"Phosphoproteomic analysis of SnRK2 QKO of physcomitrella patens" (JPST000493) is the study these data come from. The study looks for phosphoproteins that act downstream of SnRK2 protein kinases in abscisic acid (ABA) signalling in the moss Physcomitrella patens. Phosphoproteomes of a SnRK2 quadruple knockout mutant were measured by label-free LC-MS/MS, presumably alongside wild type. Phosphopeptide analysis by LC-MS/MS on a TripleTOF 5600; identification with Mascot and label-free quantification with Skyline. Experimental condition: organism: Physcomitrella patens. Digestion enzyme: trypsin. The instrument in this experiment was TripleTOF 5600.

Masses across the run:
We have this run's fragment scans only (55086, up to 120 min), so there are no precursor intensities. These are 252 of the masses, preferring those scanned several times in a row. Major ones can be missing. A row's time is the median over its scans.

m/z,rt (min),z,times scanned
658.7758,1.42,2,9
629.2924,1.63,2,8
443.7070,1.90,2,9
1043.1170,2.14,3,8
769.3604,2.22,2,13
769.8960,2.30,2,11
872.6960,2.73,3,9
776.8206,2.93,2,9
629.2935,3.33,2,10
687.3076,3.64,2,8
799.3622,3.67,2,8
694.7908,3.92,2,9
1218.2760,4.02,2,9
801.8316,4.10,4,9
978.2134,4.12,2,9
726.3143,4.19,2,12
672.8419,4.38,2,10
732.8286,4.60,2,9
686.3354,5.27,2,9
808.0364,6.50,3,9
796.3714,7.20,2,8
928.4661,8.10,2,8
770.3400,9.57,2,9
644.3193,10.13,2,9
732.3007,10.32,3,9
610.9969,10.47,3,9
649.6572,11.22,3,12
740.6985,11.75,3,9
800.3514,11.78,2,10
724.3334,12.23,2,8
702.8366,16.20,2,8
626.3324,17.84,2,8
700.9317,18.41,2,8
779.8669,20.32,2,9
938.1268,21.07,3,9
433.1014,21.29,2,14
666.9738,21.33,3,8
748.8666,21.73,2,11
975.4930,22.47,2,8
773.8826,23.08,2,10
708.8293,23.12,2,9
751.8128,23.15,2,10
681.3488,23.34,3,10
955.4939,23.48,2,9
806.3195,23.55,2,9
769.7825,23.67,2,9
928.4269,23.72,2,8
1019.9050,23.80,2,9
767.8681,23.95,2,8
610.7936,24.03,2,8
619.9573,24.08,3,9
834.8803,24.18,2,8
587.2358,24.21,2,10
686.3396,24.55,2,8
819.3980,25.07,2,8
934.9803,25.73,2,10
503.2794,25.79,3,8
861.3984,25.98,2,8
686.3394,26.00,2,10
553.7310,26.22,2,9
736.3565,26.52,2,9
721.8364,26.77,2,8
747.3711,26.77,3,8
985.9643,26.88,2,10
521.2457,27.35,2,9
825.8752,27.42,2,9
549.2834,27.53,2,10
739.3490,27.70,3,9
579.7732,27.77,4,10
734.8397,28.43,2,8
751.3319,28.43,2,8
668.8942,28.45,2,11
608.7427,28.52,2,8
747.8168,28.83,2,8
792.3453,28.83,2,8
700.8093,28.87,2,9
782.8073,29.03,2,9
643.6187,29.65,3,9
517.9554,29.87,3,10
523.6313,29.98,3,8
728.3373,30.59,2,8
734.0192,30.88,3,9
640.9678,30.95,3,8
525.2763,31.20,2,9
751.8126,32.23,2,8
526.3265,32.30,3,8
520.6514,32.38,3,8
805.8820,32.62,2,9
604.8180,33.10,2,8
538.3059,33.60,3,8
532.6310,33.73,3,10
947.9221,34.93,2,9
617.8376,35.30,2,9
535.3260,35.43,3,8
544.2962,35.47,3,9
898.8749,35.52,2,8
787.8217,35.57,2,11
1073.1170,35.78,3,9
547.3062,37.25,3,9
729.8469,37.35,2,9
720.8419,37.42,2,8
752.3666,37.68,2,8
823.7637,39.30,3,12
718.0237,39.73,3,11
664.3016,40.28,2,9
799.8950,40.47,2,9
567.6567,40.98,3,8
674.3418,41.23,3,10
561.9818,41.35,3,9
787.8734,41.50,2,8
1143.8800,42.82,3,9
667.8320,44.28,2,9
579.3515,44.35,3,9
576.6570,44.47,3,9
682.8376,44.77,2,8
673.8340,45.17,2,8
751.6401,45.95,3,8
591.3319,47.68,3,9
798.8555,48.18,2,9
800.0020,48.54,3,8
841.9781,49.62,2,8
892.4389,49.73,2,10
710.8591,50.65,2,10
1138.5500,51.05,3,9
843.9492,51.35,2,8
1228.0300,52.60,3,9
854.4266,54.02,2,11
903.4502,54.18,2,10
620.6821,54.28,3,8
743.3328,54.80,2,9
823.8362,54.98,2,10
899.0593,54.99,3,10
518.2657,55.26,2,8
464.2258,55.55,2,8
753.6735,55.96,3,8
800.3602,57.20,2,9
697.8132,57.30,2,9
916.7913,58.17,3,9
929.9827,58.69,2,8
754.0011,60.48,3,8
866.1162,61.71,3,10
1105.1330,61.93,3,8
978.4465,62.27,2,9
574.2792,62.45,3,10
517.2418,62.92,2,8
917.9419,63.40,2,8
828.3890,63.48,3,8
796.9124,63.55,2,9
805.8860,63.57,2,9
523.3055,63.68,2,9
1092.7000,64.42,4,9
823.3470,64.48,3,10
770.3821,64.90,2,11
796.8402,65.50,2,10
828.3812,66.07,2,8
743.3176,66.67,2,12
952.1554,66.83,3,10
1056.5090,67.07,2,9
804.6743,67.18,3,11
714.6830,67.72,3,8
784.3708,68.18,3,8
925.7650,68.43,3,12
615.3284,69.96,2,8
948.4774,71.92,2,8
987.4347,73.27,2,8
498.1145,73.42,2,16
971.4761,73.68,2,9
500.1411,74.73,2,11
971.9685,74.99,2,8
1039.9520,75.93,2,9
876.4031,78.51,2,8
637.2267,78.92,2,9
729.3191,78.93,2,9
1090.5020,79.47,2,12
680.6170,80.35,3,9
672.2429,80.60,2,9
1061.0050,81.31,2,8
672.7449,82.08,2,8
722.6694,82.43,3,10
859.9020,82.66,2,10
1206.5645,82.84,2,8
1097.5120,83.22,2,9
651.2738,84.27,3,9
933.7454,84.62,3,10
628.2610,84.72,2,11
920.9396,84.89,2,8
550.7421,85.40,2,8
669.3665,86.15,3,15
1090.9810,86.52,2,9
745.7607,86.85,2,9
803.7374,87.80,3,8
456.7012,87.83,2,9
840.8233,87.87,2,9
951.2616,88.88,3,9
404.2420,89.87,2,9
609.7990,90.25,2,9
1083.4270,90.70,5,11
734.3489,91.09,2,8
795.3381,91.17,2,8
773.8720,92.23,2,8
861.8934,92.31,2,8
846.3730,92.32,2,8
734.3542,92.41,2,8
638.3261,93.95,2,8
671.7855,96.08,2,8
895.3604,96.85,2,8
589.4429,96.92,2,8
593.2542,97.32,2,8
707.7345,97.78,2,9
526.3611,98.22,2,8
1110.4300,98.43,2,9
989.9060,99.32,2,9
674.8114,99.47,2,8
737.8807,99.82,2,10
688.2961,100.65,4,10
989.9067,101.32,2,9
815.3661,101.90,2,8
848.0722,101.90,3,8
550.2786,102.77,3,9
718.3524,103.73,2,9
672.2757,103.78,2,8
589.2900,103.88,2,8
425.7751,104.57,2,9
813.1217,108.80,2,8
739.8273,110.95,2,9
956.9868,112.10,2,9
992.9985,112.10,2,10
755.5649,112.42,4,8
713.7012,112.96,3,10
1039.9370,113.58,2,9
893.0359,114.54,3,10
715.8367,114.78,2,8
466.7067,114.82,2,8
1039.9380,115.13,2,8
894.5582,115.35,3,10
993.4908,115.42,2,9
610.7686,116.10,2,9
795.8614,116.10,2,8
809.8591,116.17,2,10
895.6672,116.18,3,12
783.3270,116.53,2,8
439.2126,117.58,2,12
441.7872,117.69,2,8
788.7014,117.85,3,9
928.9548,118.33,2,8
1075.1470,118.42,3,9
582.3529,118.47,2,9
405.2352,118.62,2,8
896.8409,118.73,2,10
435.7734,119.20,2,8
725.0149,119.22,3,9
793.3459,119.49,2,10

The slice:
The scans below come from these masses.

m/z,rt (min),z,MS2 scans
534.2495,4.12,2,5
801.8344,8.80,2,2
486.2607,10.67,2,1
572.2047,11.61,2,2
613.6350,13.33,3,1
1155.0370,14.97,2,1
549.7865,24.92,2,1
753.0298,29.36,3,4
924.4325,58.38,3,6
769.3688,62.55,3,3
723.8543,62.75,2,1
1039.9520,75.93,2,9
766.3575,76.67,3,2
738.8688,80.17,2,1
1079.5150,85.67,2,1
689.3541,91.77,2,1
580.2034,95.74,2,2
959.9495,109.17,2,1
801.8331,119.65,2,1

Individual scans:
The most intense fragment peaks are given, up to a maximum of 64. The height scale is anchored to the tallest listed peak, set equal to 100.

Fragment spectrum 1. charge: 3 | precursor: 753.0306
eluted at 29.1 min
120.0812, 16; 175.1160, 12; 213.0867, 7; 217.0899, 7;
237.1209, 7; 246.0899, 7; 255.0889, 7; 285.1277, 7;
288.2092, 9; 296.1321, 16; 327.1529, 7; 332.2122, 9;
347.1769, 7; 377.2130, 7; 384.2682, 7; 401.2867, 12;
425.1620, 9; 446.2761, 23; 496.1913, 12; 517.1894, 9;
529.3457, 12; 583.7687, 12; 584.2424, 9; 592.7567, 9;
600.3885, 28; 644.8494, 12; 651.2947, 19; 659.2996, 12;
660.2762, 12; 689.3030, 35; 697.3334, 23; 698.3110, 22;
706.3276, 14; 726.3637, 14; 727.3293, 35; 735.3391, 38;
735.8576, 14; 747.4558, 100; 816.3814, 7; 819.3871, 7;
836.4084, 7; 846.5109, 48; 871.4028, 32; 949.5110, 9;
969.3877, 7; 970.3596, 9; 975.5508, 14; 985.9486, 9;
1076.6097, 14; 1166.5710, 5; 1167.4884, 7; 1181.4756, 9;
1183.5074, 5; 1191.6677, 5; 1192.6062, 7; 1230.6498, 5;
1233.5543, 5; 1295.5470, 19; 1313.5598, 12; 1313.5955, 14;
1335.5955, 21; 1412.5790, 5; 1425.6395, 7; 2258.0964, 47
Possible peptides: {"DNQHPPS[Phospho]LPDTEVFAQLLR": "good, 90%"}
Matched peaks:
120.0812, 16 Imm-F; 175.1160, 12 y1; 213.0867, 7 ?; 217.0899, 7 ?;
237.1209, 7 ?; 246.0899, 7 ?; 255.0889, 7 ?; 285.1277, 7 ?;
288.2092, 9 ?; 296.1321, 16 ?; 327.1529, 7 ?; 332.2122, 9 ?;
347.1769, 7 ?; 377.2130, 7 ?; 384.2682, 7 y3-NH3; 401.2867, 12 y3;
425.1620, 9 ?; 446.2761, 23 ?; 496.1913, 12 ?; 517.1894, 9 ?;
529.3457, 12 y4; 583.7687, 12 ?; 584.2424, 9 ?; 592.7567, 9 ?;
600.3885, 28 y5; 644.8494, 12 y11 2+; 651.2947, 19 ?; 659.2996, 12 ?;
660.2762, 12 ?; 689.3030, 35 b6; 697.3334, 23 ?; 698.3110, 22 ?;
706.3276, 14 ?; 726.3637, 14 ?; 727.3293, 35 ?; 735.3391, 38 ?;
735.8576, 14 ?; 747.4558, 100 y6; 816.3814, 7 ?; 819.3871, 7 ?;
836.4084, 7 ?; 846.5109, 48 y7; 871.4028, 32 b8-H3PO4; 949.5110, 9 ?;
969.3877, 7 b8; 970.3596, 9 ?; 975.5508, 14 y8; 985.9486, 9 ?;
1076.6097, 14 y9; 1166.5710, 5 ?; 1167.4884, 7 ?; 1181.4756, 9 b10;
1183.5074, 5 ?; 1191.6677, 5 ?; 1192.6062, 7 ?; 1230.6498, 5 ?;
1233.5543, 5 ?; 1295.5470, 19 ?; 1313.5598, 12 b12-H3PO4; 1313.5955, 14 ?;
1335.5955, 21 ?; 1412.5790, 5 ?; 1425.6395, 7 ?; 2258.0964, 47 ?

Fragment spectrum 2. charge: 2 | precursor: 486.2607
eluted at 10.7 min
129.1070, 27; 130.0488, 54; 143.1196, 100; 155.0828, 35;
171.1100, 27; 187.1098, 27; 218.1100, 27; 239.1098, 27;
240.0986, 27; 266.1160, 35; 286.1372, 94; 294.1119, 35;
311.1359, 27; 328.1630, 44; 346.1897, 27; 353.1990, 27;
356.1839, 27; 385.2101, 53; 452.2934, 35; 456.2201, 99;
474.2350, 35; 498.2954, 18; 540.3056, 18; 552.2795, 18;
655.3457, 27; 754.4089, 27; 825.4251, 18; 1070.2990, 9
Possible peptides: {"GLDVIQQAQ": "firm, 98%"}
Matched peaks:
129.1070, 27 ?; 130.0488, 54 y1-NH3; 143.1196, 100 a2; 155.0828, 35 ?;
171.1100, 27 b2; 187.1098, 27 ?; 218.1100, 27 y2; 239.1098, 27 ?;
240.0986, 27 ?; 266.1160, 35 ?; 286.1372, 94 b3; 294.1119, 35 ?;
311.1359, 27 ?; 328.1630, 44 y3-H2O; 346.1897, 27 ?; 353.1990, 27 ?;
356.1839, 27 ?; 385.2101, 53 b4; 452.2934, 35 ?; 456.2201, 99 y4-H2O;
474.2350, 35 y4; 498.2954, 18 b5; 540.3056, 18 ?; 552.2795, 18 ?;
655.3457, 27 ?; 754.4089, 27 b7; 825.4251, 18 ?; 1070.2990, 9 ?

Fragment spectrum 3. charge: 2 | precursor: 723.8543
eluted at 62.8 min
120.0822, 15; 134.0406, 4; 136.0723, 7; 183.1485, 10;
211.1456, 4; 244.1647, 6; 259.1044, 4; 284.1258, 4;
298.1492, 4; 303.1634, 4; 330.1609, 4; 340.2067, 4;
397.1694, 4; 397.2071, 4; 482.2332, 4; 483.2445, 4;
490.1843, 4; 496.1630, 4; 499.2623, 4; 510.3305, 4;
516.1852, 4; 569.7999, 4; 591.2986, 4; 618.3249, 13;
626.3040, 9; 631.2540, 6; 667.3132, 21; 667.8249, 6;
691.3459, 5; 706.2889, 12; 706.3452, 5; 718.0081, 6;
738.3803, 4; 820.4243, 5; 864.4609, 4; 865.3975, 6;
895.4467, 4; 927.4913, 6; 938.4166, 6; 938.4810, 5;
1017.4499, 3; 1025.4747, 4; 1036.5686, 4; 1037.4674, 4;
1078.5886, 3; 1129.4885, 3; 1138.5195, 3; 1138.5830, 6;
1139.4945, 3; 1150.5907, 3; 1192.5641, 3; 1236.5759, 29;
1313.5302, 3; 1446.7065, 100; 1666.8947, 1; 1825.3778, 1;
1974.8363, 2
Possible peptides: {"LPPNSELVWS[Phospho]PK": "firm, 98%"}
Matched peaks:
120.0822, 15 ?; 134.0406, 4 ?; 136.0723, 7 ?; 183.1485, 10 a2;
211.1456, 4 b2; 244.1647, 6 y2; 259.1044, 4 ?; 284.1258, 4 ?;
298.1492, 4 ?; 303.1634, 4 ?; 330.1609, 4 ?; 340.2067, 4 ?;
397.1694, 4 ?; 397.2071, 4 ?; 482.2332, 4 ?; 483.2445, 4 ?;
490.1843, 4 ?; 496.1630, 4 ?; 499.2623, 4 y4-H3PO4; 510.3305, 4 ?;
516.1852, 4 ?; 569.7999, 4 y10-H3PO4 2+; 591.2986, 4 ?; 618.3249, 13 y11-H3PO4 2+;
626.3040, 9 ?; 631.2540, 6 ?; 667.3132, 21 y11 2+; 667.8249, 6 ?;
691.3459, 5 ?; 706.2889, 12 ?; 706.3452, 5 ?; 718.0081, 6 ?;
738.3803, 4 ?; 820.4243, 5 ?; 864.4609, 4 ?; 865.3975, 6 ?;
895.4467, 4 ?; 927.4913, 6 y8-H3PO4; 938.4166, 6 ?; 938.4810, 5 ?;
1017.4499, 3 ?; 1025.4747, 4 y8; 1036.5686, 4 ?; 1037.4674, 4 ?;
1078.5886, 3 ?; 1129.4885, 3 ?; 1138.5195, 3 ?; 1138.5830, 6 y10-H3PO4;
1139.4945, 3 y9; 1150.5907, 3 ?; 1192.5641, 3 ?; 1236.5759, 29 y10;
1313.5302, 3 ?; 1446.7065, 100 p; 1666.8947, 1 ?; 1825.3778, 1 ?;
1974.8363, 2 ?

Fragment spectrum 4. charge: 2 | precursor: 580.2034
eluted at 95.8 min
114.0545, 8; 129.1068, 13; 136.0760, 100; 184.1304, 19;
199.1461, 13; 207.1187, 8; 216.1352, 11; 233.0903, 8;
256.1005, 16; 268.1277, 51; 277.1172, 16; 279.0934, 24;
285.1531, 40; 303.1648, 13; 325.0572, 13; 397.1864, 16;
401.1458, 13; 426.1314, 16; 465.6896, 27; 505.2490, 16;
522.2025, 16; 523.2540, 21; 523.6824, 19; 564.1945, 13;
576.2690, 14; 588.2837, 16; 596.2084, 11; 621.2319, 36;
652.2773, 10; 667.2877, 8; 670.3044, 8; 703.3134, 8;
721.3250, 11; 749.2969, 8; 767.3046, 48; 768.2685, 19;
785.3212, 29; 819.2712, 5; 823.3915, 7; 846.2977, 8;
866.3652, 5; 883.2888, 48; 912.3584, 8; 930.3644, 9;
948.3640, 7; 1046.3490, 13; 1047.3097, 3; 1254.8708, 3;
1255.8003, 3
Possible peptides: {"[Acetyl]-AYDM[Oxidation]GYSS[Phospho]K": "good, 90%", "[Acetyl]-AYDM[Oxidation]GYS[Phospho]SK": "speculative, 10%"}
The doubt is over which residue is modified.
Matched peaks, assuming the first:
114.0545, 8 b1; 129.1068, 13 ?; 136.0760, 100 Imm-Y; 184.1304, 19 ?;
199.1461, 13 ?; 207.1187, 8 ?; 216.1352, 11 y2-H3PO4; 233.0903, 8 ?;
256.1005, 16 ?; 268.1277, 51 ?; 277.1172, 16 b2; 279.0934, 24 ?;
285.1531, 40 ?; 303.1648, 13 y3-H3PO4; 325.0572, 13 ?; 397.1864, 16 ?;
401.1458, 13 y3; 426.1314, 16 internal YDM[Oxidation]; 465.6896, 27 ?; 505.2490, 16 ?;
522.2025, 16 ?; 523.2540, 21 y5-H3PO4; 523.6824, 19 y8 2+; 564.1945, 13 ?;
576.2690, 14 ?; 588.2837, 16 ?; 596.2084, 11 b5; 621.2319, 36 y5;
652.2773, 10 ?; 667.2877, 8 ?; 670.3044, 8 ?; 703.3134, 8 ?;
721.3250, 11 ?; 749.2969, 8 ?; 767.3046, 48 ?; 768.2685, 19 y6;
785.3212, 29 y7-H3PO4; 819.2712, 5 ?; 823.3915, 7 ?; 846.2977, 8 b7;
866.3652, 5 ?; 883.2888, 48 y7; 912.3584, 8 ?; 930.3644, 9 ?;
948.3640, 7 y8-H3PO4; 1046.3490, 13 y8; 1047.3097, 3 ?; 1254.8708, 3 ?;
1255.8003, 3 ?

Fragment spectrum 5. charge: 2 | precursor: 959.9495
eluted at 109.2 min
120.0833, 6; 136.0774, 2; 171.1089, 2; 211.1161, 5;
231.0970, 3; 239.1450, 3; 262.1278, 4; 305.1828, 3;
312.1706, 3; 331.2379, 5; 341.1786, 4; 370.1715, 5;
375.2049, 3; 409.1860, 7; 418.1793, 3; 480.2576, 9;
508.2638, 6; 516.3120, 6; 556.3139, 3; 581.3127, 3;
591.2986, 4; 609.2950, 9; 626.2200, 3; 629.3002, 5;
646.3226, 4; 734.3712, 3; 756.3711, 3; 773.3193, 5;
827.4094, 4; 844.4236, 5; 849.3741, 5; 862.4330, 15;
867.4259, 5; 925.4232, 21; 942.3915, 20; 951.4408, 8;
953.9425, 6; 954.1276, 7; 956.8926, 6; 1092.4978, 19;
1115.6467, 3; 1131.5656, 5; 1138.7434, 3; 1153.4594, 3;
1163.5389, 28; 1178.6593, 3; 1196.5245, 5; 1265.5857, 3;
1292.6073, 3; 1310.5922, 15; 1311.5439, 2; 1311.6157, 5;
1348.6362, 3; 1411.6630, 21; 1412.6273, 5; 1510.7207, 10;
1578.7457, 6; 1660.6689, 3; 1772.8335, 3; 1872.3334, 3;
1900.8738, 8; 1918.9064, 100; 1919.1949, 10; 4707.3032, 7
Possible peptides: {"GFGFVTFADENSMNAAIK": "good, 90%"}
Matched peaks:
120.0833, 6 Imm-F; 136.0774, 2 ?; 171.1089, 2 ?; 211.1161, 5 ?;
231.0970, 3 ?; 239.1450, 3 ?; 262.1278, 4 ?; 305.1828, 3 ?;
312.1706, 3 ?; 331.2379, 5 y3; 341.1786, 4 ?; 370.1715, 5 ?;
375.2049, 3 ?; 409.1860, 7 b4; 418.1793, 3 ?; 480.2576, 9 a5;
508.2638, 6 b5; 516.3120, 6 y5; 556.3139, 3 ?; 581.3127, 3 ?;
591.2986, 4 b6-H2O; 609.2950, 9 b6; 626.2200, 3 ?; 629.3002, 5 ?;
646.3226, 4 ?; 734.3712, 3 ?; 756.3711, 3 b7; 773.3193, 5 ?;
827.4094, 4 b8; 844.4236, 5 ?; 849.3741, 5 ?; 862.4330, 15 ?;
867.4259, 5 ?; 925.4232, 21 ?; 942.3915, 20 ?; 951.4408, 8 p-NH3 2+;
953.9425, 6 ?; 954.1276, 7 ?; 956.8926, 6 ?; 1092.4978, 19 y10;
1115.6467, 3 ?; 1131.5656, 5 ?; 1138.7434, 3 ?; 1153.4594, 3 ?;
1163.5389, 28 y11; 1178.6593, 3 ?; 1196.5245, 5 ?; 1265.5857, 3 ?;
1292.6073, 3 y12-H2O; 1310.5922, 15 y12; 1311.5439, 2 ?; 1311.6157, 5 ?;
1348.6362, 3 ?; 1411.6630, 21 y13; 1412.6273, 5 ?; 1510.7207, 10 y14;
1578.7457, 6 ?; 1660.6689, 3 ?; 1772.8335, 3 ?; 1872.3334, 3 ?;
1900.8738, 8 ?; 1918.9064, 100 p; 1919.1949, 10 ?; 4707.3032, 7 ?

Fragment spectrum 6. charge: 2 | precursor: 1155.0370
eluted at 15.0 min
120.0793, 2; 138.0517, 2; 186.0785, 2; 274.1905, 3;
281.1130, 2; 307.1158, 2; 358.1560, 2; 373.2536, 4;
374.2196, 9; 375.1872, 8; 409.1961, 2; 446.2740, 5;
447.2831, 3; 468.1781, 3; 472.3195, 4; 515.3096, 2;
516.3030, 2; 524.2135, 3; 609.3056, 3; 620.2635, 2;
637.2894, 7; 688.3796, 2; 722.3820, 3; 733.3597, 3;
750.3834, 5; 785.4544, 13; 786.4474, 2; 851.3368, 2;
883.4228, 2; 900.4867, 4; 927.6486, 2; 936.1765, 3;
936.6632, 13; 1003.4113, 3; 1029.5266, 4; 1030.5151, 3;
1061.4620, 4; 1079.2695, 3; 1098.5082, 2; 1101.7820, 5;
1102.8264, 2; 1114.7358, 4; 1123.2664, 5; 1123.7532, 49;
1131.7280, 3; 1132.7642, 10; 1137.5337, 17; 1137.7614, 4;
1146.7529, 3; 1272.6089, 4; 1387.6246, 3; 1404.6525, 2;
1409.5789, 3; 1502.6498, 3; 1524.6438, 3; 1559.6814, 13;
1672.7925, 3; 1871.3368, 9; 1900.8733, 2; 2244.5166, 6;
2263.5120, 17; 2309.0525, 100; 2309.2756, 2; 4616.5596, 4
Possible peptides: {"NFFDLLGDDENEDPSEVVVR": "firm, 99%"}
Matched peaks:
120.0793, 2 Imm-F; 138.0517, 2 ?; 186.0785, 2 ?; 274.1905, 3 y2;
281.1130, 2 ?; 307.1158, 2 ?; 358.1560, 2 ?; 373.2536, 4 y3;
374.2196, 9 ?; 375.1872, 8 ?; 409.1961, 2 ?; 446.2740, 5 ?;
447.2831, 3 ?; 468.1781, 3 ?; 472.3195, 4 y4; 515.3096, 2 ?;
516.3030, 2 ?; 524.2135, 3 b4; 609.3056, 3 a5; 620.2635, 2 b5-NH3;
637.2894, 7 b5; 688.3796, 2 ?; 722.3820, 3 a6; 733.3597, 3 b6-NH3;
750.3834, 5 b6; 785.4544, 13 y7; 786.4474, 2 ?; 851.3368, 2 ?;
883.4228, 2 ?; 900.4867, 4 y8; 927.6486, 2 ?; 936.1765, 3 ?;
936.6632, 13 ?; 1003.4113, 3 ?; 1029.5266, 4 y9; 1030.5151, 3 ?;
1061.4620, 4 ?; 1079.2695, 3 ?; 1098.5082, 2 ?; 1101.7820, 5 ?;
1102.8264, 2 ?; 1114.7358, 4 ?; 1123.2664, 5 ?; 1123.7532, 49 ?;
1131.7280, 3 ?; 1132.7642, 10 ?; 1137.5337, 17 ?; 1137.7614, 4 ?;
1146.7529, 3 ?; 1272.6089, 4 y11; 1387.6246, 3 y12; 1404.6525, 2 ?;
1409.5789, 3 b12; 1502.6498, 3 y13; 1524.6438, 3 ?; 1559.6814, 13 y14;
1672.7925, 3 y15; 1871.3368, 9 ?; 1900.8733, 2 y17; 2244.5166, 6 ?;
2263.5120, 17 ?; 2309.0525, 100 p; 2309.2756, 2 ?; 4616.5596, 4 ?

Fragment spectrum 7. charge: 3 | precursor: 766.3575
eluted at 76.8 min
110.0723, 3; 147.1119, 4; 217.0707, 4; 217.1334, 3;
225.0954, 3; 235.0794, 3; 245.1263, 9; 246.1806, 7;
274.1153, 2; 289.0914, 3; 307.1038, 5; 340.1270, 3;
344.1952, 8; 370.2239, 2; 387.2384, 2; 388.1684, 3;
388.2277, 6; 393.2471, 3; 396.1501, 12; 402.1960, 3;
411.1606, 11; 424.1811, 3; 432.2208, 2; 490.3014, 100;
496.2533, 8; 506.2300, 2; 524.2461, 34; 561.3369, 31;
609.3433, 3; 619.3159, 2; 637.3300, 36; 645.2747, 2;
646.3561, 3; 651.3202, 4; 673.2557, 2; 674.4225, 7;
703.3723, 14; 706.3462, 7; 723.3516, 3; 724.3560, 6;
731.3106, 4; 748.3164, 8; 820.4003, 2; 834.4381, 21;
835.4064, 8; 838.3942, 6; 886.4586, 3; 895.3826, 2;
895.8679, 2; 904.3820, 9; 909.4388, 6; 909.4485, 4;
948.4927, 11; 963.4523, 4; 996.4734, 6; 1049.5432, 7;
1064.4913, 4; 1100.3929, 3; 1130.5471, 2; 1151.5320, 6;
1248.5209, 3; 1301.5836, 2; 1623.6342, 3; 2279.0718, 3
Possible peptides: {"HSDAIISNASC[Trioxidation]TTNC[Carbamidomethyl]LAPFVK": "good, 90%"}
Matched peaks:
110.0723, 3 Imm-H; 147.1119, 4 y1; 217.0707, 4 ?; 217.1334, 3 internal PF-CO;
225.0954, 3 b2; 235.0794, 3 ?; 245.1263, 9 internal PF; 246.1806, 7 y2;
274.1153, 2 ?; 289.0914, 3 ?; 307.1038, 5 ?; 340.1270, 3 b3;
344.1952, 8 internal PFV; 370.2239, 2 ?; 387.2384, 2 ?; 388.1684, 3 ?;
388.2277, 6 ?; 393.2471, 3 y3; 396.1501, 12 ?; 402.1960, 3 ?;
411.1606, 11 b4; 424.1811, 3 ?; 432.2208, 2 ?; 490.3014, 100 y4;
496.2533, 8 a5; 506.2300, 2 b5-H2O; 524.2461, 34 b5; 561.3369, 31 y5;
609.3433, 3 ?; 619.3159, 2 b6-H2O; 637.3300, 36 b6; 645.2747, 2 ?;
646.3561, 3 ?; 651.3202, 4 ?; 673.2557, 2 ?; 674.4225, 7 y6;
703.3723, 14 ?; 706.3462, 7 b7-H2O; 723.3516, 3 ?; 724.3560, 6 b7;
731.3106, 4 ?; 748.3164, 8 ?; 820.4003, 2 b8-H2O; 834.4381, 21 ?;
835.4064, 8 ?; 838.3942, 6 b8; 886.4586, 3 ?; 895.3826, 2 b17-H2O 2+;
895.8679, 2 b17-NH3 2+; 904.3820, 9 b17 2+; 909.4388, 6 b9; 909.4485, 4 ?;
948.4927, 11 y8; 963.4523, 4 ?; 996.4734, 6 b10; 1049.5432, 7 y9;
1064.4913, 4 ?; 1100.3929, 3 ?; 1130.5471, 2 ?; 1151.5320, 6 ?;
1248.5209, 3 b12; 1301.5836, 2 y11; 1623.6342, 3 b15; 2279.0718, 3 ?

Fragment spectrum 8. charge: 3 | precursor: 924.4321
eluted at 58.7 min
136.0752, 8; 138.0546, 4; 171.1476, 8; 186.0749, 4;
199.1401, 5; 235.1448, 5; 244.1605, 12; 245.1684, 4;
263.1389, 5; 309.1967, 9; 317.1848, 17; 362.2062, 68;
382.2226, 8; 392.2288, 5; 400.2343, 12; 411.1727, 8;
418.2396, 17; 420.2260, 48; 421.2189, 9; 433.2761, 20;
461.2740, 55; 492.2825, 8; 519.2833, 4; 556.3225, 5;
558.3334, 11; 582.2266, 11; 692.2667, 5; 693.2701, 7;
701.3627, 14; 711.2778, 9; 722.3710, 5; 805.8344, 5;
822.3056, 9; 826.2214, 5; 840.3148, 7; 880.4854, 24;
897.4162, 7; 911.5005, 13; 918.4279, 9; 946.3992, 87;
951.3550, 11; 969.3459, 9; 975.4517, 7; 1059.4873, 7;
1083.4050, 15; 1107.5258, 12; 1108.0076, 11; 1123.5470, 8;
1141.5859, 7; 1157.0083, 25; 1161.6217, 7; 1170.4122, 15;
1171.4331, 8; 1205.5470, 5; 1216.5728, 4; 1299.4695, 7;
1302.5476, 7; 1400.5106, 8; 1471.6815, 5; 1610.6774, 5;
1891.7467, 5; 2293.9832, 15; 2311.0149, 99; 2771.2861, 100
Possible peptides: {"VVYVPPPQPPSPITESNEEEGNS[Phospho]PK": "firm, 99%"}
Matched peaks:
136.0752, 8 Imm-Y; 138.0546, 4 ?; 171.1476, 8 a2; 186.0749, 4 ?;
199.1401, 5 ?; 235.1448, 5 internal VY-CO; 244.1605, 12 ?; 245.1684, 4 ?;
263.1389, 5 internal VY; 309.1967, 9 ?; 317.1848, 17 ?; 362.2062, 68 b3;
382.2226, 8 ?; 392.2288, 5 ?; 400.2343, 12 ?; 411.1727, 8 ?;
418.2396, 17 ?; 420.2260, 48 internal PPPQ; 421.2189, 9 ?; 433.2761, 20 ?;
461.2740, 55 b4; 492.2825, 8 internal PPSPI; 519.2833, 4 ?; 556.3225, 5 ?;
558.3334, 11 b5; 582.2266, 11 y5; 692.2667, 5 ?; 693.2701, 7 y6-H2O;
701.3627, 14 ?; 711.2778, 9 y6; 722.3710, 5 ?; 805.8344, 5 y14 2+;
822.3056, 9 y7-H2O; 826.2214, 5 ?; 840.3148, 7 y7; 880.4854, 24 b8;
897.4162, 7 y17-H3PO4 2+; 911.5005, 13 ?; 918.4279, 9 p-H2O 3+; 946.3992, 87 y17 2+;
951.3550, 11 y8-H2O; 969.3459, 9 y8; 975.4517, 7 ?; 1059.4873, 7 ?;
1083.4050, 15 y9; 1107.5258, 12 ?; 1108.0076, 11 ?; 1123.5470, 8 ?;
1141.5859, 7 ?; 1157.0083, 25 ?; 1161.6217, 7 b11; 1170.4122, 15 y10;
1171.4331, 8 ?; 1205.5470, 5 y22 2+; 1216.5728, 4 ?; 1299.4695, 7 y11;
1302.5476, 7 y12-H3PO4; 1400.5106, 8 y12; 1471.6815, 5 ?; 1610.6774, 5 y14;
1891.7467, 5 ?; 2293.9832, 15 y21-NH3; 2311.0149, 99 y21; 2771.2861, 100 p

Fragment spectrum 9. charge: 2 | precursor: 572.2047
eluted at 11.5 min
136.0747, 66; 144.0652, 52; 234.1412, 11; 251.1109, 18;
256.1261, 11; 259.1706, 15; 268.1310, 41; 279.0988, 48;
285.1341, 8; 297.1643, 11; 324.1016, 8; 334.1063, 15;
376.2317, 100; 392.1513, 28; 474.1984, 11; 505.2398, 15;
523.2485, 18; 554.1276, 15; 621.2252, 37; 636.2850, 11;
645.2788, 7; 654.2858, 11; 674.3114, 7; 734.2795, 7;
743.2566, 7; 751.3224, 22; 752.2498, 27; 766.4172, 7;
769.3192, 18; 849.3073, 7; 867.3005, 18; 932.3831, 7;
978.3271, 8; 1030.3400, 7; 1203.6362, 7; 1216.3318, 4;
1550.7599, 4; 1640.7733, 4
Against scan 4, the neutral mass is about 16.00 Da lighter. Shared peaks include that scan's y5. Moved by the same mass: that scan's y7 to 867.30, y8 to 1030.34.
Possible peptides: {"[Acetyl]-AYDMGYS[Phospho]SK": "fair, 80%", "[Acetyl]-AYDMGYSS[Phospho]K": "speculative, 15%"}
The doubt is over which residue is modified.
Matched peaks, assuming the first:
136.0747, 66 Imm-Y; 144.0652, 52 ?; 234.1412, 11 y2; 251.1109, 18 ?;
256.1261, 11 ?; 259.1706, 15 ?; 268.1310, 41 ?; 279.0988, 48 ?;
285.1341, 8 ?; 297.1643, 11 ?; 324.1016, 8 ?; 334.1063, 15 ?;
376.2317, 100 ?; 392.1513, 28 b3; 474.1984, 11 ?; 505.2398, 15 ?;
523.2485, 18 y5-H3PO4; 554.1276, 15 ?; 621.2252, 37 y5; 636.2850, 11 ?;
645.2788, 7 ?; 654.2858, 11 y6-H3PO4; 674.3114, 7 ?; 734.2795, 7 ?;
743.2566, 7 b6; 751.3224, 22 ?; 752.2498, 27 y6; 766.4172, 7 ?;
769.3192, 18 y7-H3PO4; 849.3073, 7 ?; 867.3005, 18 y7; 932.3831, 7 y8-H3PO4;
978.3271, 8 ?; 1030.3400, 7 y8; 1203.6362, 7 ?; 1216.3318, 4 ?;
1550.7599, 4 ?; 1640.7733, 4 ?

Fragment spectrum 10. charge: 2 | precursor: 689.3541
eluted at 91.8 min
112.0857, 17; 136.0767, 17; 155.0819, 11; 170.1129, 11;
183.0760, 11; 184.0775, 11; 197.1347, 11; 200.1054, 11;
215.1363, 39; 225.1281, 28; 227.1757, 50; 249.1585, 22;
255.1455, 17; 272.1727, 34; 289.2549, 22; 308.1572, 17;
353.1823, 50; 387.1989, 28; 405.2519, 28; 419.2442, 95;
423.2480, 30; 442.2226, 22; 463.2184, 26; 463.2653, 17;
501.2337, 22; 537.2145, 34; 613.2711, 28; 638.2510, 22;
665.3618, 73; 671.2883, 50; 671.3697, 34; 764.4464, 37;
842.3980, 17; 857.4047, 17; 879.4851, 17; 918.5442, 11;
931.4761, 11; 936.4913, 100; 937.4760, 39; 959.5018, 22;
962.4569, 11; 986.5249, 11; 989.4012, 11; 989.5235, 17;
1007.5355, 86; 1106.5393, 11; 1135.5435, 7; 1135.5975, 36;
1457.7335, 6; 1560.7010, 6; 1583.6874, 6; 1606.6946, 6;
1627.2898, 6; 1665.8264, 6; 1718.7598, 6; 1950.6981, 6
Possible peptides: {"ELQAGDVFVFPR": "good, 90%"}
Matched peaks:
112.0857, 17 Imm-R-NH3; 136.0767, 17 ?; 155.0819, 11 ?; 170.1129, 11 ?;
183.0760, 11 ?; 184.0775, 11 ?; 197.1347, 11 ?; 200.1054, 11 internal QA;
215.1363, 39 a2; 225.1281, 28 ?; 227.1757, 50 ?; 249.1585, 22 ?;
255.1455, 17 y2-NH3; 272.1727, 34 y2; 289.2549, 22 ?; 308.1572, 17 ?;
353.1823, 50 b3-H2O; 387.1989, 28 ?; 405.2519, 28 ?; 419.2442, 95 y3;
423.2480, 30 ?; 442.2226, 22 b4; 463.2184, 26 ?; 463.2653, 17 ?;
501.2337, 22 ?; 537.2145, 34 ?; 613.2711, 28 ?; 638.2510, 22 ?;
665.3618, 73 ?; 671.2883, 50 ?; 671.3697, 34 ?; 764.4464, 37 y6;
842.3980, 17 b8-H2O; 857.4047, 17 ?; 879.4851, 17 y7; 918.5442, 11 ?;
931.4761, 11 ?; 936.4913, 100 y8; 937.4760, 39 ?; 959.5018, 22 b9;
962.4569, 11 ?; 986.5249, 11 ?; 989.4012, 11 ?; 989.5235, 17 y9-H2O;
1007.5355, 86 y9; 1106.5393, 11 b10; 1135.5435, 7 ?; 1135.5975, 36 y10;
1457.7335, 6 ?; 1560.7010, 6 ?; 1583.6874, 6 ?; 1606.6946, 6 ?;
1627.2898, 6 ?; 1665.8264, 6 ?; 1718.7598, 6 ?; 1950.6981, 6 ?

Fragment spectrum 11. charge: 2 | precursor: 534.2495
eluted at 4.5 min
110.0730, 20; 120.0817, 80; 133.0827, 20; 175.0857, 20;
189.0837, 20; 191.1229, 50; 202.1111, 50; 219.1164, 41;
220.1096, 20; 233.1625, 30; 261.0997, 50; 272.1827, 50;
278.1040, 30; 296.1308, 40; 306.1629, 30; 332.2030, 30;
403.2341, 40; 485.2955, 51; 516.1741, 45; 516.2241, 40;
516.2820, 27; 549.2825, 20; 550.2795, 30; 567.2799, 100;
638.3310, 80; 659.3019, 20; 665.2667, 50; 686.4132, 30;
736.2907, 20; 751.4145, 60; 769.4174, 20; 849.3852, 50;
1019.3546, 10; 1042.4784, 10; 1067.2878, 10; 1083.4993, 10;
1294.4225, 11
Possible peptides: {"AFLAPES[Phospho]PR": "good, 90%"}
Matched peaks:
110.0730, 20 ?; 120.0817, 80 Imm-F; 133.0827, 20 ?; 175.0857, 20 ?;
189.0837, 20 ?; 191.1229, 50 ?; 202.1111, 50 ?; 219.1164, 41 b2;
220.1096, 20 ?; 233.1625, 30 ?; 261.0997, 50 ?; 272.1827, 50 ?;
278.1040, 30 ?; 296.1308, 40 ?; 306.1629, 30 ?; 332.2030, 30 b3;
403.2341, 40 b4; 485.2955, 51 ?; 516.1741, 45 ?; 516.2241, 40 ?;
516.2820, 27 ?; 549.2825, 20 ?; 550.2795, 30 ?; 567.2799, 100 y5-H3PO4;
638.3310, 80 y6-H3PO4; 659.3019, 20 ?; 665.2667, 50 y5; 686.4132, 30 ?;
736.2907, 20 y6; 751.4145, 60 y7-H3PO4; 769.4174, 20 ?; 849.3852, 50 y7;
1019.3546, 10 ?; 1042.4784, 10 ?; 1067.2878, 10 ?; 1083.4993, 10 ?;
1294.4225, 11 ?

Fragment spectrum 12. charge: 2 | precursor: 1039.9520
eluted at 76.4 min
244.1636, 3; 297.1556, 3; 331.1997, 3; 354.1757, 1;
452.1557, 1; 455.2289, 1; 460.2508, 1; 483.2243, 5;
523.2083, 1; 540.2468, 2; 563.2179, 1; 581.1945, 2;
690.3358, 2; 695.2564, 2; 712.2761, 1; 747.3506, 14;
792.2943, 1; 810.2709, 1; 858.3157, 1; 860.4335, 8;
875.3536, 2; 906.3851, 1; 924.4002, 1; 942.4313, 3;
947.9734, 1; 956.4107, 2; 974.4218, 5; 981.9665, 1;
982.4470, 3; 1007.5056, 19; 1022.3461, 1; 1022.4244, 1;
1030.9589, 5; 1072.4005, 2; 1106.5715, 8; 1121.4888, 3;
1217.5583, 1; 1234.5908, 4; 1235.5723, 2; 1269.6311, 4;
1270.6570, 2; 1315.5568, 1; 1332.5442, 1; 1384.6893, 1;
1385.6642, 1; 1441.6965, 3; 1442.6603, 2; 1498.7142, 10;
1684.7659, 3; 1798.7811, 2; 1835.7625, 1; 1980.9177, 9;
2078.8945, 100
Possible peptides: {"S[Phospho]LNGEGGDYVFLGTEESPK": "firm, 99%"}
Matched peaks:
244.1636, 3 y2; 297.1556, 3 b3-H3PO4; 331.1997, 3 y3; 354.1757, 1 b4-H3PO4;
452.1557, 1 b4; 455.2289, 1 ?; 460.2508, 1 ?; 483.2243, 5 b5-H3PO4;
523.2083, 1 ?; 540.2468, 2 b6-H3PO4; 563.2179, 1 ?; 581.1945, 2 b5;
690.3358, 2 y6; 695.2564, 2 ?; 712.2761, 1 b8-H3PO4; 747.3506, 14 y7;
792.2943, 1 ?; 810.2709, 1 b8; 858.3157, 1 ?; 860.4335, 8 y8;
875.3536, 2 b9-H3PO4; 906.3851, 1 ?; 924.4002, 1 ?; 942.4313, 3 ?;
947.9734, 1 ?; 956.4107, 2 ?; 974.4218, 5 b10-H3PO4; 981.9665, 1 ?;
982.4470, 3 ?; 1007.5056, 19 y9; 1022.3461, 1 ?; 1022.4244, 1 ?;
1030.9589, 5 p-H2O 2+; 1072.4005, 2 b10; 1106.5715, 8 y10; 1121.4888, 3 b11-H3PO4;
1217.5583, 1 ?; 1234.5908, 4 b12-H3PO4; 1235.5723, 2 ?; 1269.6311, 4 y11;
1270.6570, 2 ?; 1315.5568, 1 ?; 1332.5442, 1 b12; 1384.6893, 1 y12;
1385.6642, 1 ?; 1441.6965, 3 y13; 1442.6603, 2 ?; 1498.7142, 10 y14;
1684.7659, 3 y16; 1798.7811, 2 y17; 1835.7625, 1 b17; 1980.9177, 9 ?;
2078.8945, 100 p

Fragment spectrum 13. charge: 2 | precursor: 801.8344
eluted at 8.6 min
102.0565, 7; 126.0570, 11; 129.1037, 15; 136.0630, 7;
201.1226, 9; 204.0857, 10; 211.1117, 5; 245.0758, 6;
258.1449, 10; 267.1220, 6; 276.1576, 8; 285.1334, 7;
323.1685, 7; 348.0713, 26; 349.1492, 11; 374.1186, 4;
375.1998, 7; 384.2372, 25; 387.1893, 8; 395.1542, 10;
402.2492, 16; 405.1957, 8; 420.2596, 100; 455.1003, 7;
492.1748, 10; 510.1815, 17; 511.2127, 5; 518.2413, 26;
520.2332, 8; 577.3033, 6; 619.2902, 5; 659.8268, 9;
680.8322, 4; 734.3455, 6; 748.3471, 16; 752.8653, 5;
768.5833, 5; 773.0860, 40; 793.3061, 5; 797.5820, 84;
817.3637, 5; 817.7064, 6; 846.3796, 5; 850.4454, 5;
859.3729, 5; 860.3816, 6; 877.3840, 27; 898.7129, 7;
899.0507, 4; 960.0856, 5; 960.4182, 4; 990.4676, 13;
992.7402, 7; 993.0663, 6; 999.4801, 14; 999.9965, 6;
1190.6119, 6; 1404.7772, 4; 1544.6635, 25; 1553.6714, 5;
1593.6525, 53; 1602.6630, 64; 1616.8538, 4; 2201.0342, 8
Possible peptides: unassigned

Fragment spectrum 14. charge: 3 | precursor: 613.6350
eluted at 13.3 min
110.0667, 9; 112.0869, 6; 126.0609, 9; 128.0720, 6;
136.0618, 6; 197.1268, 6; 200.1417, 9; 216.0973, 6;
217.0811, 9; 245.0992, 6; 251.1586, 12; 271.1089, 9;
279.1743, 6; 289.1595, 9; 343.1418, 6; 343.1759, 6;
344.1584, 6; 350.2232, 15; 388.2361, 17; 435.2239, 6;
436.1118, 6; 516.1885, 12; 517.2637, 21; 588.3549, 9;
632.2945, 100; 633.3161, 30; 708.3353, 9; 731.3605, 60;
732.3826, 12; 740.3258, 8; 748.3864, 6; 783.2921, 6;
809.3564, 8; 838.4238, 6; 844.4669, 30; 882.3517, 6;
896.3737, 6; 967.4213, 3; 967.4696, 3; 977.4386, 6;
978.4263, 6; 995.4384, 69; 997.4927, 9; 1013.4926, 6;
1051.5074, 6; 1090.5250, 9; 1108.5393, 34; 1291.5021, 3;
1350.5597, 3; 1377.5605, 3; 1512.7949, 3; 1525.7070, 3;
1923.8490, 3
Possible peptides: {"VLHENDTGELVDEVNR": "firm, 99%"}
Matched peaks:
110.0667, 9 ?; 112.0869, 6 Imm-R-NH3; 126.0609, 9 ?; 128.0720, 6 ?;
136.0618, 6 ?; 197.1268, 6 ?; 200.1417, 9 ?; 216.0973, 6 ?;
217.0811, 9 internal DT; 245.0992, 6 ?; 251.1586, 12 ?; 271.1089, 9 ?;
279.1743, 6 ?; 289.1595, 9 y2; 343.1418, 6 ?; 343.1759, 6 ?;
344.1584, 6 ?; 350.2232, 15 b3; 388.2361, 17 y3; 435.2239, 6 ?;
436.1118, 6 ?; 516.1885, 12 ?; 517.2637, 21 y4; 588.3549, 9 ?;
632.2945, 100 y5; 633.3161, 30 ?; 708.3353, 9 b6; 731.3605, 60 y6;
732.3826, 12 ?; 740.3258, 8 ?; 748.3864, 6 ?; 783.2921, 6 ?;
809.3564, 8 ?; 838.4238, 6 ?; 844.4669, 30 y7; 882.3517, 6 ?;
896.3737, 6 ?; 967.4213, 3 ?; 967.4696, 3 ?; 977.4386, 6 b9-H2O;
978.4263, 6 b9-NH3; 995.4384, 69 b9; 997.4927, 9 ?; 1013.4926, 6 y9-NH3;
1051.5074, 6 ?; 1090.5250, 9 b10-H2O; 1108.5393, 34 b10; 1291.5021, 3 ?;
1350.5597, 3 ?; 1377.5605, 3 ?; 1512.7949, 3 ?; 1525.7070, 3 ?;
1923.8490, 3 ?

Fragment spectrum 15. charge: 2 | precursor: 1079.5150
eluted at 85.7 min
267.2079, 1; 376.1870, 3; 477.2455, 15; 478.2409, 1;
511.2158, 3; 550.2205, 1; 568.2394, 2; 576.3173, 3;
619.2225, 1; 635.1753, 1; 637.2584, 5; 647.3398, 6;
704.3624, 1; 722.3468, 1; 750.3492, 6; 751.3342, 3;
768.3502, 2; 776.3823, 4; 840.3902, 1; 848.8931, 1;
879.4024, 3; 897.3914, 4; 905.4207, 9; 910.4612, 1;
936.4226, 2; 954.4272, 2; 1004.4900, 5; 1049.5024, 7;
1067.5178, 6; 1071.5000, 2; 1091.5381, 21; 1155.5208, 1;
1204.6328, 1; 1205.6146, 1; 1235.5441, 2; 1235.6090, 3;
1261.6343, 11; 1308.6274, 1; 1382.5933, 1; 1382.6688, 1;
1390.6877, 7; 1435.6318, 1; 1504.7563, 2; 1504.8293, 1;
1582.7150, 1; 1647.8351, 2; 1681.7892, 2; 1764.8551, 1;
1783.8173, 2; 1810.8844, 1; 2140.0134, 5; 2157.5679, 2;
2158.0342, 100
Possible peptides: {"DH[Oxidation]IEGSLEGLSVEEAVTSNR": "fair, 70%"}
Matched peaks:
267.2079, 1 ?; 376.1870, 3 y3; 477.2455, 15 y4; 478.2409, 1 ?;
511.2158, 3 b4; 550.2205, 1 b5-H2O; 568.2394, 2 b5; 576.3173, 3 y5;
619.2225, 1 ?; 635.1753, 1 ?; 637.2584, 5 b6-H2O; 647.3398, 6 y6;
704.3624, 1 ?; 722.3468, 1 ?; 750.3492, 6 b7-H2O; 751.3342, 3 ?;
768.3502, 2 b7; 776.3823, 4 y7; 840.3902, 1 ?; 848.8931, 1 ?;
879.4024, 3 ?; 897.3914, 4 b8; 905.4207, 9 y8; 910.4612, 1 ?;
936.4226, 2 b9-H2O; 954.4272, 2 b9; 1004.4900, 5 y9; 1049.5024, 7 b10-H2O;
1067.5178, 6 b10; 1071.5000, 2 ?; 1091.5381, 21 y10; 1155.5208, 1 ?;
1204.6328, 1 y11; 1205.6146, 1 ?; 1235.5441, 2 ?; 1235.6090, 3 b12-H2O;
1261.6343, 11 y12; 1308.6274, 1 ?; 1382.5933, 1 ?; 1382.6688, 1 b13;
1390.6877, 7 y13; 1435.6318, 1 ?; 1504.7563, 2 ?; 1504.8293, 1 ?;
1582.7150, 1 b15; 1647.8351, 2 y16; 1681.7892, 2 b16; 1764.8551, 1 b17-H2O;
1783.8173, 2 ?; 1810.8844, 1 ?; 2140.0134, 5 ?; 2157.5679, 2 ?;
2158.0342, 100 p

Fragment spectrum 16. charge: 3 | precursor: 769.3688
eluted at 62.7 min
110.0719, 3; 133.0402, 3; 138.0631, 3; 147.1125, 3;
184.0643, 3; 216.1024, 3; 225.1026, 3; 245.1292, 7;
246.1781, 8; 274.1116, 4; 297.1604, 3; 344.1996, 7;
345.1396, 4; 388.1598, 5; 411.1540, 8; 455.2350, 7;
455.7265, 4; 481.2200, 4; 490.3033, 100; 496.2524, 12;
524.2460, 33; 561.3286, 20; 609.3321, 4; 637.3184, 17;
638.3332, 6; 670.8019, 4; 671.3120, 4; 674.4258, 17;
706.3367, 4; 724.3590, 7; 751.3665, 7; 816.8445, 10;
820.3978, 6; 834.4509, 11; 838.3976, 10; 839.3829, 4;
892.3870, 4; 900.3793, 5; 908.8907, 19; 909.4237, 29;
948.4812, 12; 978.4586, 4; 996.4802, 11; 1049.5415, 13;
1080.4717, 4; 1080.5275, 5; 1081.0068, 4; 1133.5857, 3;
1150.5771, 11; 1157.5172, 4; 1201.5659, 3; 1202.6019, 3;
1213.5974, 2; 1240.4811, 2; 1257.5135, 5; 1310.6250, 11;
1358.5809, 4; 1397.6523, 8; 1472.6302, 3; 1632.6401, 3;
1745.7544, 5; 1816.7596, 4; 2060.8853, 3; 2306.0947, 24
Against scan 7, this peptide measures about 9.03 Da heavier. Recurring here: scan 7's b10, y1, y2, y4, y5, y6, y8 and y9. Moved by the same mass, divided by the ion's charge: scan 7's b17 2+ to 908.89, y11 to 1310.63.
Possible peptides: {"HSDAIISNASC[Carbamidomethyl]TTNC[Carbamidomethyl]LAPFVK": "firm, 99%"}
Matched peaks:
110.0719, 3 Imm-H; 133.0402, 3 ?; 138.0631, 3 ?; 147.1125, 3 y1;
184.0643, 3 ?; 216.1024, 3 ?; 225.1026, 3 b2; 245.1292, 7 internal PF;
246.1781, 8 y2; 274.1116, 4 ?; 297.1604, 3 ?; 344.1996, 7 ?;
345.1396, 4 ?; 388.1598, 5 ?; 411.1540, 8 ?; 455.2350, 7 ?;
455.7265, 4 ?; 481.2200, 4 ?; 490.3033, 100 y4; 496.2524, 12 a5;
524.2460, 33 b5; 561.3286, 20 y5; 609.3321, 4 a6; 637.3184, 17 b6;
638.3332, 6 ?; 670.8019, 4 b13-H2O 2+; 671.3120, 4 ?; 674.4258, 17 y6;
706.3367, 4 ?; 724.3590, 7 b7; 751.3665, 7 ?; 816.8445, 10 b15 2+;
820.3978, 6 b8-H2O; 834.4509, 11 y7; 838.3976, 10 b8; 839.3829, 4 ?;
892.3870, 4 ?; 900.3793, 5 b17-NH3 2+; 908.8907, 19 b17 2+; 909.4237, 29 ?;
948.4812, 12 y8; 978.4586, 4 b10-H2O; 996.4802, 11 b10; 1049.5415, 13 y9;
1080.4717, 4 ?; 1080.5275, 5 ?; 1081.0068, 4 ?; 1133.5857, 3 y10-NH3;
1150.5771, 11 y10; 1157.5172, 4 ?; 1201.5659, 3 ?; 1202.6019, 3 ?;
1213.5974, 2 ?; 1240.4811, 2 ?; 1257.5135, 5 ?; 1310.6250, 11 y11;
1358.5809, 4 b13; 1397.6523, 8 y12; 1472.6302, 3 b14; 1632.6401, 3 ?;
1745.7544, 5 b16; 1816.7596, 4 b17; 2060.8853, 3 b19; 2306.0947, 24 p

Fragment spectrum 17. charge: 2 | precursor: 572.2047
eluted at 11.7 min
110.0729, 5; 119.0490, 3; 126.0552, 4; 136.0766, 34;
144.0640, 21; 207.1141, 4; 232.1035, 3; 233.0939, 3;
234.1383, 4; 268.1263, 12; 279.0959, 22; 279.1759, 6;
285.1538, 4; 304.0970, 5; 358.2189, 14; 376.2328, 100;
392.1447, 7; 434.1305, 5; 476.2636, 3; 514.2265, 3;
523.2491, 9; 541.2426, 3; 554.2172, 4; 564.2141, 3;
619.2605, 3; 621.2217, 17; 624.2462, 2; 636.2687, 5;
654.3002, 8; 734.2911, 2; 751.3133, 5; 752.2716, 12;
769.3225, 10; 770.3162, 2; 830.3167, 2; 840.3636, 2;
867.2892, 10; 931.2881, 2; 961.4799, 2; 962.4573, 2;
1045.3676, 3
Against scan 4, this peptide measures about 16.00 Da lighter. Shared peaks include scan 4's y5. Shifted by that mass: that scan's b7 to 830.32, y6 to 752.27, y7 to 867.29.
Possible peptides: {"[Acetyl]-AYDMGYSS[Phospho]K": "fair, 75%", "[Acetyl]-AYDMGYS[Phospho]SK": "speculative, 25%"}
The doubt is over which residue is modified.
Matched peaks, assuming the first:
110.0729, 5 ?; 119.0490, 3 ?; 126.0552, 4 ?; 136.0766, 34 Imm-Y;
144.0640, 21 ?; 207.1141, 4 ?; 232.1035, 3 ?; 233.0939, 3 ?;
234.1383, 4 ?; 268.1263, 12 ?; 279.0959, 22 ?; 279.1759, 6 ?;
285.1538, 4 ?; 304.0970, 5 internal DMG; 358.2189, 14 ?; 376.2328, 100 ?;
392.1447, 7 b3; 434.1305, 5 ?; 476.2636, 3 ?; 514.2265, 3 ?;
523.2491, 9 y5-H3PO4; 541.2426, 3 ?; 554.2172, 4 ?; 564.2141, 3 y4;
619.2605, 3 ?; 621.2217, 17 y5; 624.2462, 2 ?; 636.2687, 5 ?;
654.3002, 8 y6-H3PO4; 734.2911, 2 ?; 751.3133, 5 ?; 752.2716, 12 y6;
769.3225, 10 y7-H3PO4; 770.3162, 2 ?; 830.3167, 2 b7; 840.3636, 2 ?;
867.2892, 10 y7; 931.2881, 2 ?; 961.4799, 2 ?; 962.4573, 2 ?;
1045.3676, 3 ?

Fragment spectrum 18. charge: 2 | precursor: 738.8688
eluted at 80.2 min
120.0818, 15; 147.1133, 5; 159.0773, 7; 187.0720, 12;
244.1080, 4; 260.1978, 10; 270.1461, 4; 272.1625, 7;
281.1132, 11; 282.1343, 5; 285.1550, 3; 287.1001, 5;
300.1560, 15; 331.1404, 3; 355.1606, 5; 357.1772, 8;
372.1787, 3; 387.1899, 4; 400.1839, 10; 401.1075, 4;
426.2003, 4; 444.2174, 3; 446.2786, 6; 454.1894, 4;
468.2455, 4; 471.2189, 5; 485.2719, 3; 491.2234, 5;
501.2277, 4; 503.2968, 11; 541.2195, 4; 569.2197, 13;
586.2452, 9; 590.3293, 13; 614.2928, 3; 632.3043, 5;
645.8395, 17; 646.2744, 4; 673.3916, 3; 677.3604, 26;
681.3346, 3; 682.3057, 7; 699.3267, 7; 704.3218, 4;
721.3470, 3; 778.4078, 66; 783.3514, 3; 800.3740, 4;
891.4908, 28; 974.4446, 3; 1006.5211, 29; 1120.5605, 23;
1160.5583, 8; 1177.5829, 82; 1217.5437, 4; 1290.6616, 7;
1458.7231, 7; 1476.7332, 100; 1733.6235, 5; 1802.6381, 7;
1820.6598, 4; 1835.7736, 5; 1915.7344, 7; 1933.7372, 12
Possible peptides: {"DALGNDITSSGWLK": "firm, 99%"}
Matched peaks:
120.0818, 15 ?; 147.1133, 5 y1; 159.0773, 7 a2; 187.0720, 12 b2;
244.1080, 4 internal GW; 260.1978, 10 y2; 270.1461, 4 ?; 272.1625, 7 a3;
281.1132, 11 ?; 282.1343, 5 ?; 285.1550, 3 internal LGN; 287.1001, 5 internal GND;
300.1560, 15 b3; 331.1404, 3 internal SGW; 355.1606, 5 ?; 357.1772, 8 b4;
372.1787, 3 ?; 387.1899, 4 ?; 400.1839, 10 internal LGND; 401.1075, 4 ?;
426.2003, 4 ?; 444.2174, 3 ?; 446.2786, 6 y3; 454.1894, 4 b5-NH3;
468.2455, 4 ?; 471.2189, 5 b5; 485.2719, 3 ?; 491.2234, 5 ?;
501.2277, 4 ?; 503.2968, 11 y4; 541.2195, 4 ?; 569.2197, 13 b6-NH3;
586.2452, 9 b6; 590.3293, 13 y5; 614.2928, 3 ?; 632.3043, 5 ?;
645.8395, 17 y12 2+; 646.2744, 4 ?; 673.3916, 3 ?; 677.3604, 26 y6;
681.3346, 3 ?; 682.3057, 7 b7-NH3; 699.3267, 7 b7; 704.3218, 4 ?;
721.3470, 3 ?; 778.4078, 66 y7; 783.3514, 3 b8-NH3; 800.3740, 4 b8;
891.4908, 28 y8; 974.4446, 3 b10; 1006.5211, 29 y9; 1120.5605, 23 y10;
1160.5583, 8 y11-NH3; 1177.5829, 82 y11; 1217.5437, 4 b12; 1290.6616, 7 y12;
1458.7231, 7 ?; 1476.7332, 100 p; 1733.6235, 5 ?; 1802.6381, 7 ?;
1820.6598, 4 ?; 1835.7736, 5 ?; 1915.7344, 7 ?; 1933.7372, 12 ?

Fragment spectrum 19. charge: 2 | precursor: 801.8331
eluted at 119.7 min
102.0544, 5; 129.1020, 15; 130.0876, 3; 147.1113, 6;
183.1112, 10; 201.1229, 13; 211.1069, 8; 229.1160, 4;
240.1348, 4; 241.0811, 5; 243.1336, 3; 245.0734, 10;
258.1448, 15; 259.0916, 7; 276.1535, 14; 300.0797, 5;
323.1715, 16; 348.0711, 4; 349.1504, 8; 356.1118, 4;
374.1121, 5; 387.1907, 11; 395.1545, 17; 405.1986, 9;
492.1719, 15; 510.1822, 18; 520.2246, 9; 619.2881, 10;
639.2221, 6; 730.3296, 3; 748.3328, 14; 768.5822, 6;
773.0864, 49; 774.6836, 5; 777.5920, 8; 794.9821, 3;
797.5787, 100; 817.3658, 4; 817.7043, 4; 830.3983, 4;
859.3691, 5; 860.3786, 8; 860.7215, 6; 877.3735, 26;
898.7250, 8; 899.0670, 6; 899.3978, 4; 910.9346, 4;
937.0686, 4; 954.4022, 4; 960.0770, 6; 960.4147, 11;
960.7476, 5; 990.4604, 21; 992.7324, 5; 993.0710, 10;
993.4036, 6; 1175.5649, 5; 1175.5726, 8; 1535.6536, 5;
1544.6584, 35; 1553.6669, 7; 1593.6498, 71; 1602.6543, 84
Possible peptides: {"EKEKDGAASS[Phospho]DEEK": "speculative, 30%", "EKEKDGAAS[Phospho]SDEEK": "speculative, 30%"}
The doubt is over which residue is modified.
Matched peaks, assuming the first:
102.0544, 5 a1; 129.1020, 15 y1-H2O; 130.0876, 3 y1-NH3; 147.1113, 6 y1;
183.1112, 10 ?; 201.1229, 13 ?; 211.1069, 8 ?; 229.1160, 4 ?;
240.1348, 4 b2-H2O; 241.0811, 5 ?; 243.1336, 3 ?; 245.0734, 10 ?;
258.1448, 15 b2; 259.0916, 7 ?; 276.1535, 14 y2; 300.0797, 5 ?;
323.1715, 16 ?; 348.0711, 4 ?; 349.1504, 8 ?; 356.1118, 4 ?;
374.1121, 5 ?; 387.1907, 11 b3; 395.1545, 17 ?; 405.1986, 9 y3;
492.1719, 15 ?; 510.1822, 18 ?; 520.2246, 9 y4; 619.2881, 10 ?;
639.2221, 6 ?; 730.3296, 3 ?; 748.3328, 14 ?; 768.5822, 6 ?;
773.0864, 49 ?; 774.6836, 5 ?; 777.5920, 8 ?; 794.9821, 3 ?;
797.5787, 100 ?; 817.3658, 4 ?; 817.7043, 4 ?; 830.3983, 4 ?;
859.3691, 5 ?; 860.3786, 8 ?; 860.7215, 6 ?; 877.3735, 26 ?;
898.7250, 8 ?; 899.0670, 6 ?; 899.3978, 4 b9-NH3; 910.9346, 4 ?;
937.0686, 4 ?; 954.4022, 4 ?; 960.0770, 6 ?; 960.4147, 11 ?;
960.7476, 5 ?; 990.4604, 21 ?; 992.7324, 5 ?; 993.0710, 10 ?;
993.4036, 6 ?; 1175.5649, 5 ?; 1175.5726, 8 ?; 1535.6536, 5 ?;
1544.6584, 35 ?; 1553.6669, 7 ?; 1593.6498, 71 ?; 1602.6543, 84 p

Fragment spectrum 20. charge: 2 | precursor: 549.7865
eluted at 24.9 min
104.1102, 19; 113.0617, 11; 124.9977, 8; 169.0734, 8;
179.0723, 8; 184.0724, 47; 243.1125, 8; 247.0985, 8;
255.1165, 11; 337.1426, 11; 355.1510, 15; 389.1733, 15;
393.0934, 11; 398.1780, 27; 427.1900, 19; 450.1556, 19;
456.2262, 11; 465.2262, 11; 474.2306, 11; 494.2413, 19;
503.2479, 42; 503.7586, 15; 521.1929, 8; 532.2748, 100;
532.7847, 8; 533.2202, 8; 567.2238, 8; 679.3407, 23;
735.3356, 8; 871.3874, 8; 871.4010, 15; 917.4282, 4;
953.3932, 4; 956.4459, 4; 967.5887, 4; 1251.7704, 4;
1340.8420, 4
Possible peptides: unassigned

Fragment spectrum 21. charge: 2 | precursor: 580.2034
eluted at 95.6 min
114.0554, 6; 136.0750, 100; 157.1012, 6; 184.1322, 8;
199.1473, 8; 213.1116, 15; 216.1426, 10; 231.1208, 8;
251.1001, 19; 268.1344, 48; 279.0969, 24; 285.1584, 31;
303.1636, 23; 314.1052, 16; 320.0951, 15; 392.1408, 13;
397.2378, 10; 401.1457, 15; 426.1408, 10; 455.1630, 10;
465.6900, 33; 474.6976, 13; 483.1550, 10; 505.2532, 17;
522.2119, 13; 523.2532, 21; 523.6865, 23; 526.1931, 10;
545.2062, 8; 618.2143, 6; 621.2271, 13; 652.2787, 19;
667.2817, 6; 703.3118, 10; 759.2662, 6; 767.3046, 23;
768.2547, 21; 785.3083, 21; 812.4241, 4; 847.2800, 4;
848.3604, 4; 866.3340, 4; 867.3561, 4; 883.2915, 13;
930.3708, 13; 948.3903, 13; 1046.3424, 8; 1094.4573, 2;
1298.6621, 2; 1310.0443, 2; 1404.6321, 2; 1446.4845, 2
The same precursor as scan 4 and at about the same time. The peaks in common include that scan's b1, y3, y5, y6, y7, y8 and y8 2+.
Possible peptides: {"[Acetyl]-AYDM[Oxidation]GYSS[Phospho]K": "fair, 80%", "[Acetyl]-AYDM[Oxidation]GYS[Phospho]SK": "speculative, 20%"}
The doubt is over which residue is modified.
Matched peaks, assuming the first:
114.0554, 6 b1; 136.0750, 100 Imm-Y; 157.1012, 6 ?; 184.1322, 8 ?;
199.1473, 8 ?; 213.1116, 15 ?; 216.1426, 10 ?; 231.1208, 8 ?;
251.1001, 19 internal YS; 268.1344, 48 ?; 279.0969, 24 internal YD; 285.1584, 31 ?;
303.1636, 23 y3-H3PO4; 314.1052, 16 y2; 320.0951, 15 ?; 392.1408, 13 b3;
397.2378, 10 ?; 401.1457, 15 y3; 426.1408, 10 ?; 455.1630, 10 internal M[Oxidation]GYS;
465.6900, 33 ?; 474.6976, 13 y8-H3PO4 2+; 483.1550, 10 internal YDM[Oxidation]G; 505.2532, 17 ?;
522.2119, 13 ?; 523.2532, 21 y5-H3PO4; 523.6865, 23 y8 2+; 526.1931, 10 ?;
545.2062, 8 ?; 618.2143, 6 ?; 621.2271, 13 y5; 652.2787, 19 ?;
667.2817, 6 ?; 703.3118, 10 ?; 759.2662, 6 b6; 767.3046, 23 ?;
768.2547, 21 y6; 785.3083, 21 y7-H3PO4; 812.4241, 4 ?; 847.2800, 4 ?;
848.3604, 4 ?; 866.3340, 4 ?; 867.3561, 4 ?; 883.2915, 13 y7;
930.3708, 13 ?; 948.3903, 13 y8-H3PO4; 1046.3424, 8 y8; 1094.4573, 2 ?;
1298.6621, 2 ?; 1310.0443, 2 ?; 1404.6321, 2 ?; 1446.4845, 2 ?

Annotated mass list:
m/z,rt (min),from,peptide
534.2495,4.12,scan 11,AFLAPES[Phospho]PR
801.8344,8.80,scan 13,unassigned
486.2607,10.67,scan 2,GLDVIQQAQ
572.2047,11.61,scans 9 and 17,[Acetyl]-AYDMGYS[Phospho]SK (site uncertain)
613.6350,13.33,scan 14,VLHENDTGELVDEVNR
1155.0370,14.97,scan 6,NFFDLLGDDENEDPSEVVVR
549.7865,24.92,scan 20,unassigned
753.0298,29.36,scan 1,DNQHPPS[Phospho]LPDTEVFAQLLR
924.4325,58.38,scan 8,VVYVPPPQPPSPITESNEEEGNS[Phospho]PK
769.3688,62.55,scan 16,HSDAIISNASC[Carbamidomethyl]TTNC[Carbamidomethyl]LAPFVK
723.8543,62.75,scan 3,LPPNSELVWS[Phospho]PK
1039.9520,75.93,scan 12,S[Phospho]LNGEGGDYVFLGTEESPK
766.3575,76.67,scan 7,HSDAIISNASC[Trioxidation]TTNC[Carbamidomethyl]LAPFVK
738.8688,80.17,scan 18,DALGNDITSSGWLK
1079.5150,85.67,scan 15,DH[Oxidation]IEGSLEGLSVEEAVTSNR (uncertain)
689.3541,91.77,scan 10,ELQAGDVFVFPR
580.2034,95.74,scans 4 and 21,[Acetyl]-AYDM[Oxidation]GYSS[Phospho]K (site uncertain)
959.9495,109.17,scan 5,GFGFVTFADENSMNAAIK
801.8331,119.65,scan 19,EKEKDGAASS[Phospho]DEEK (only a guess)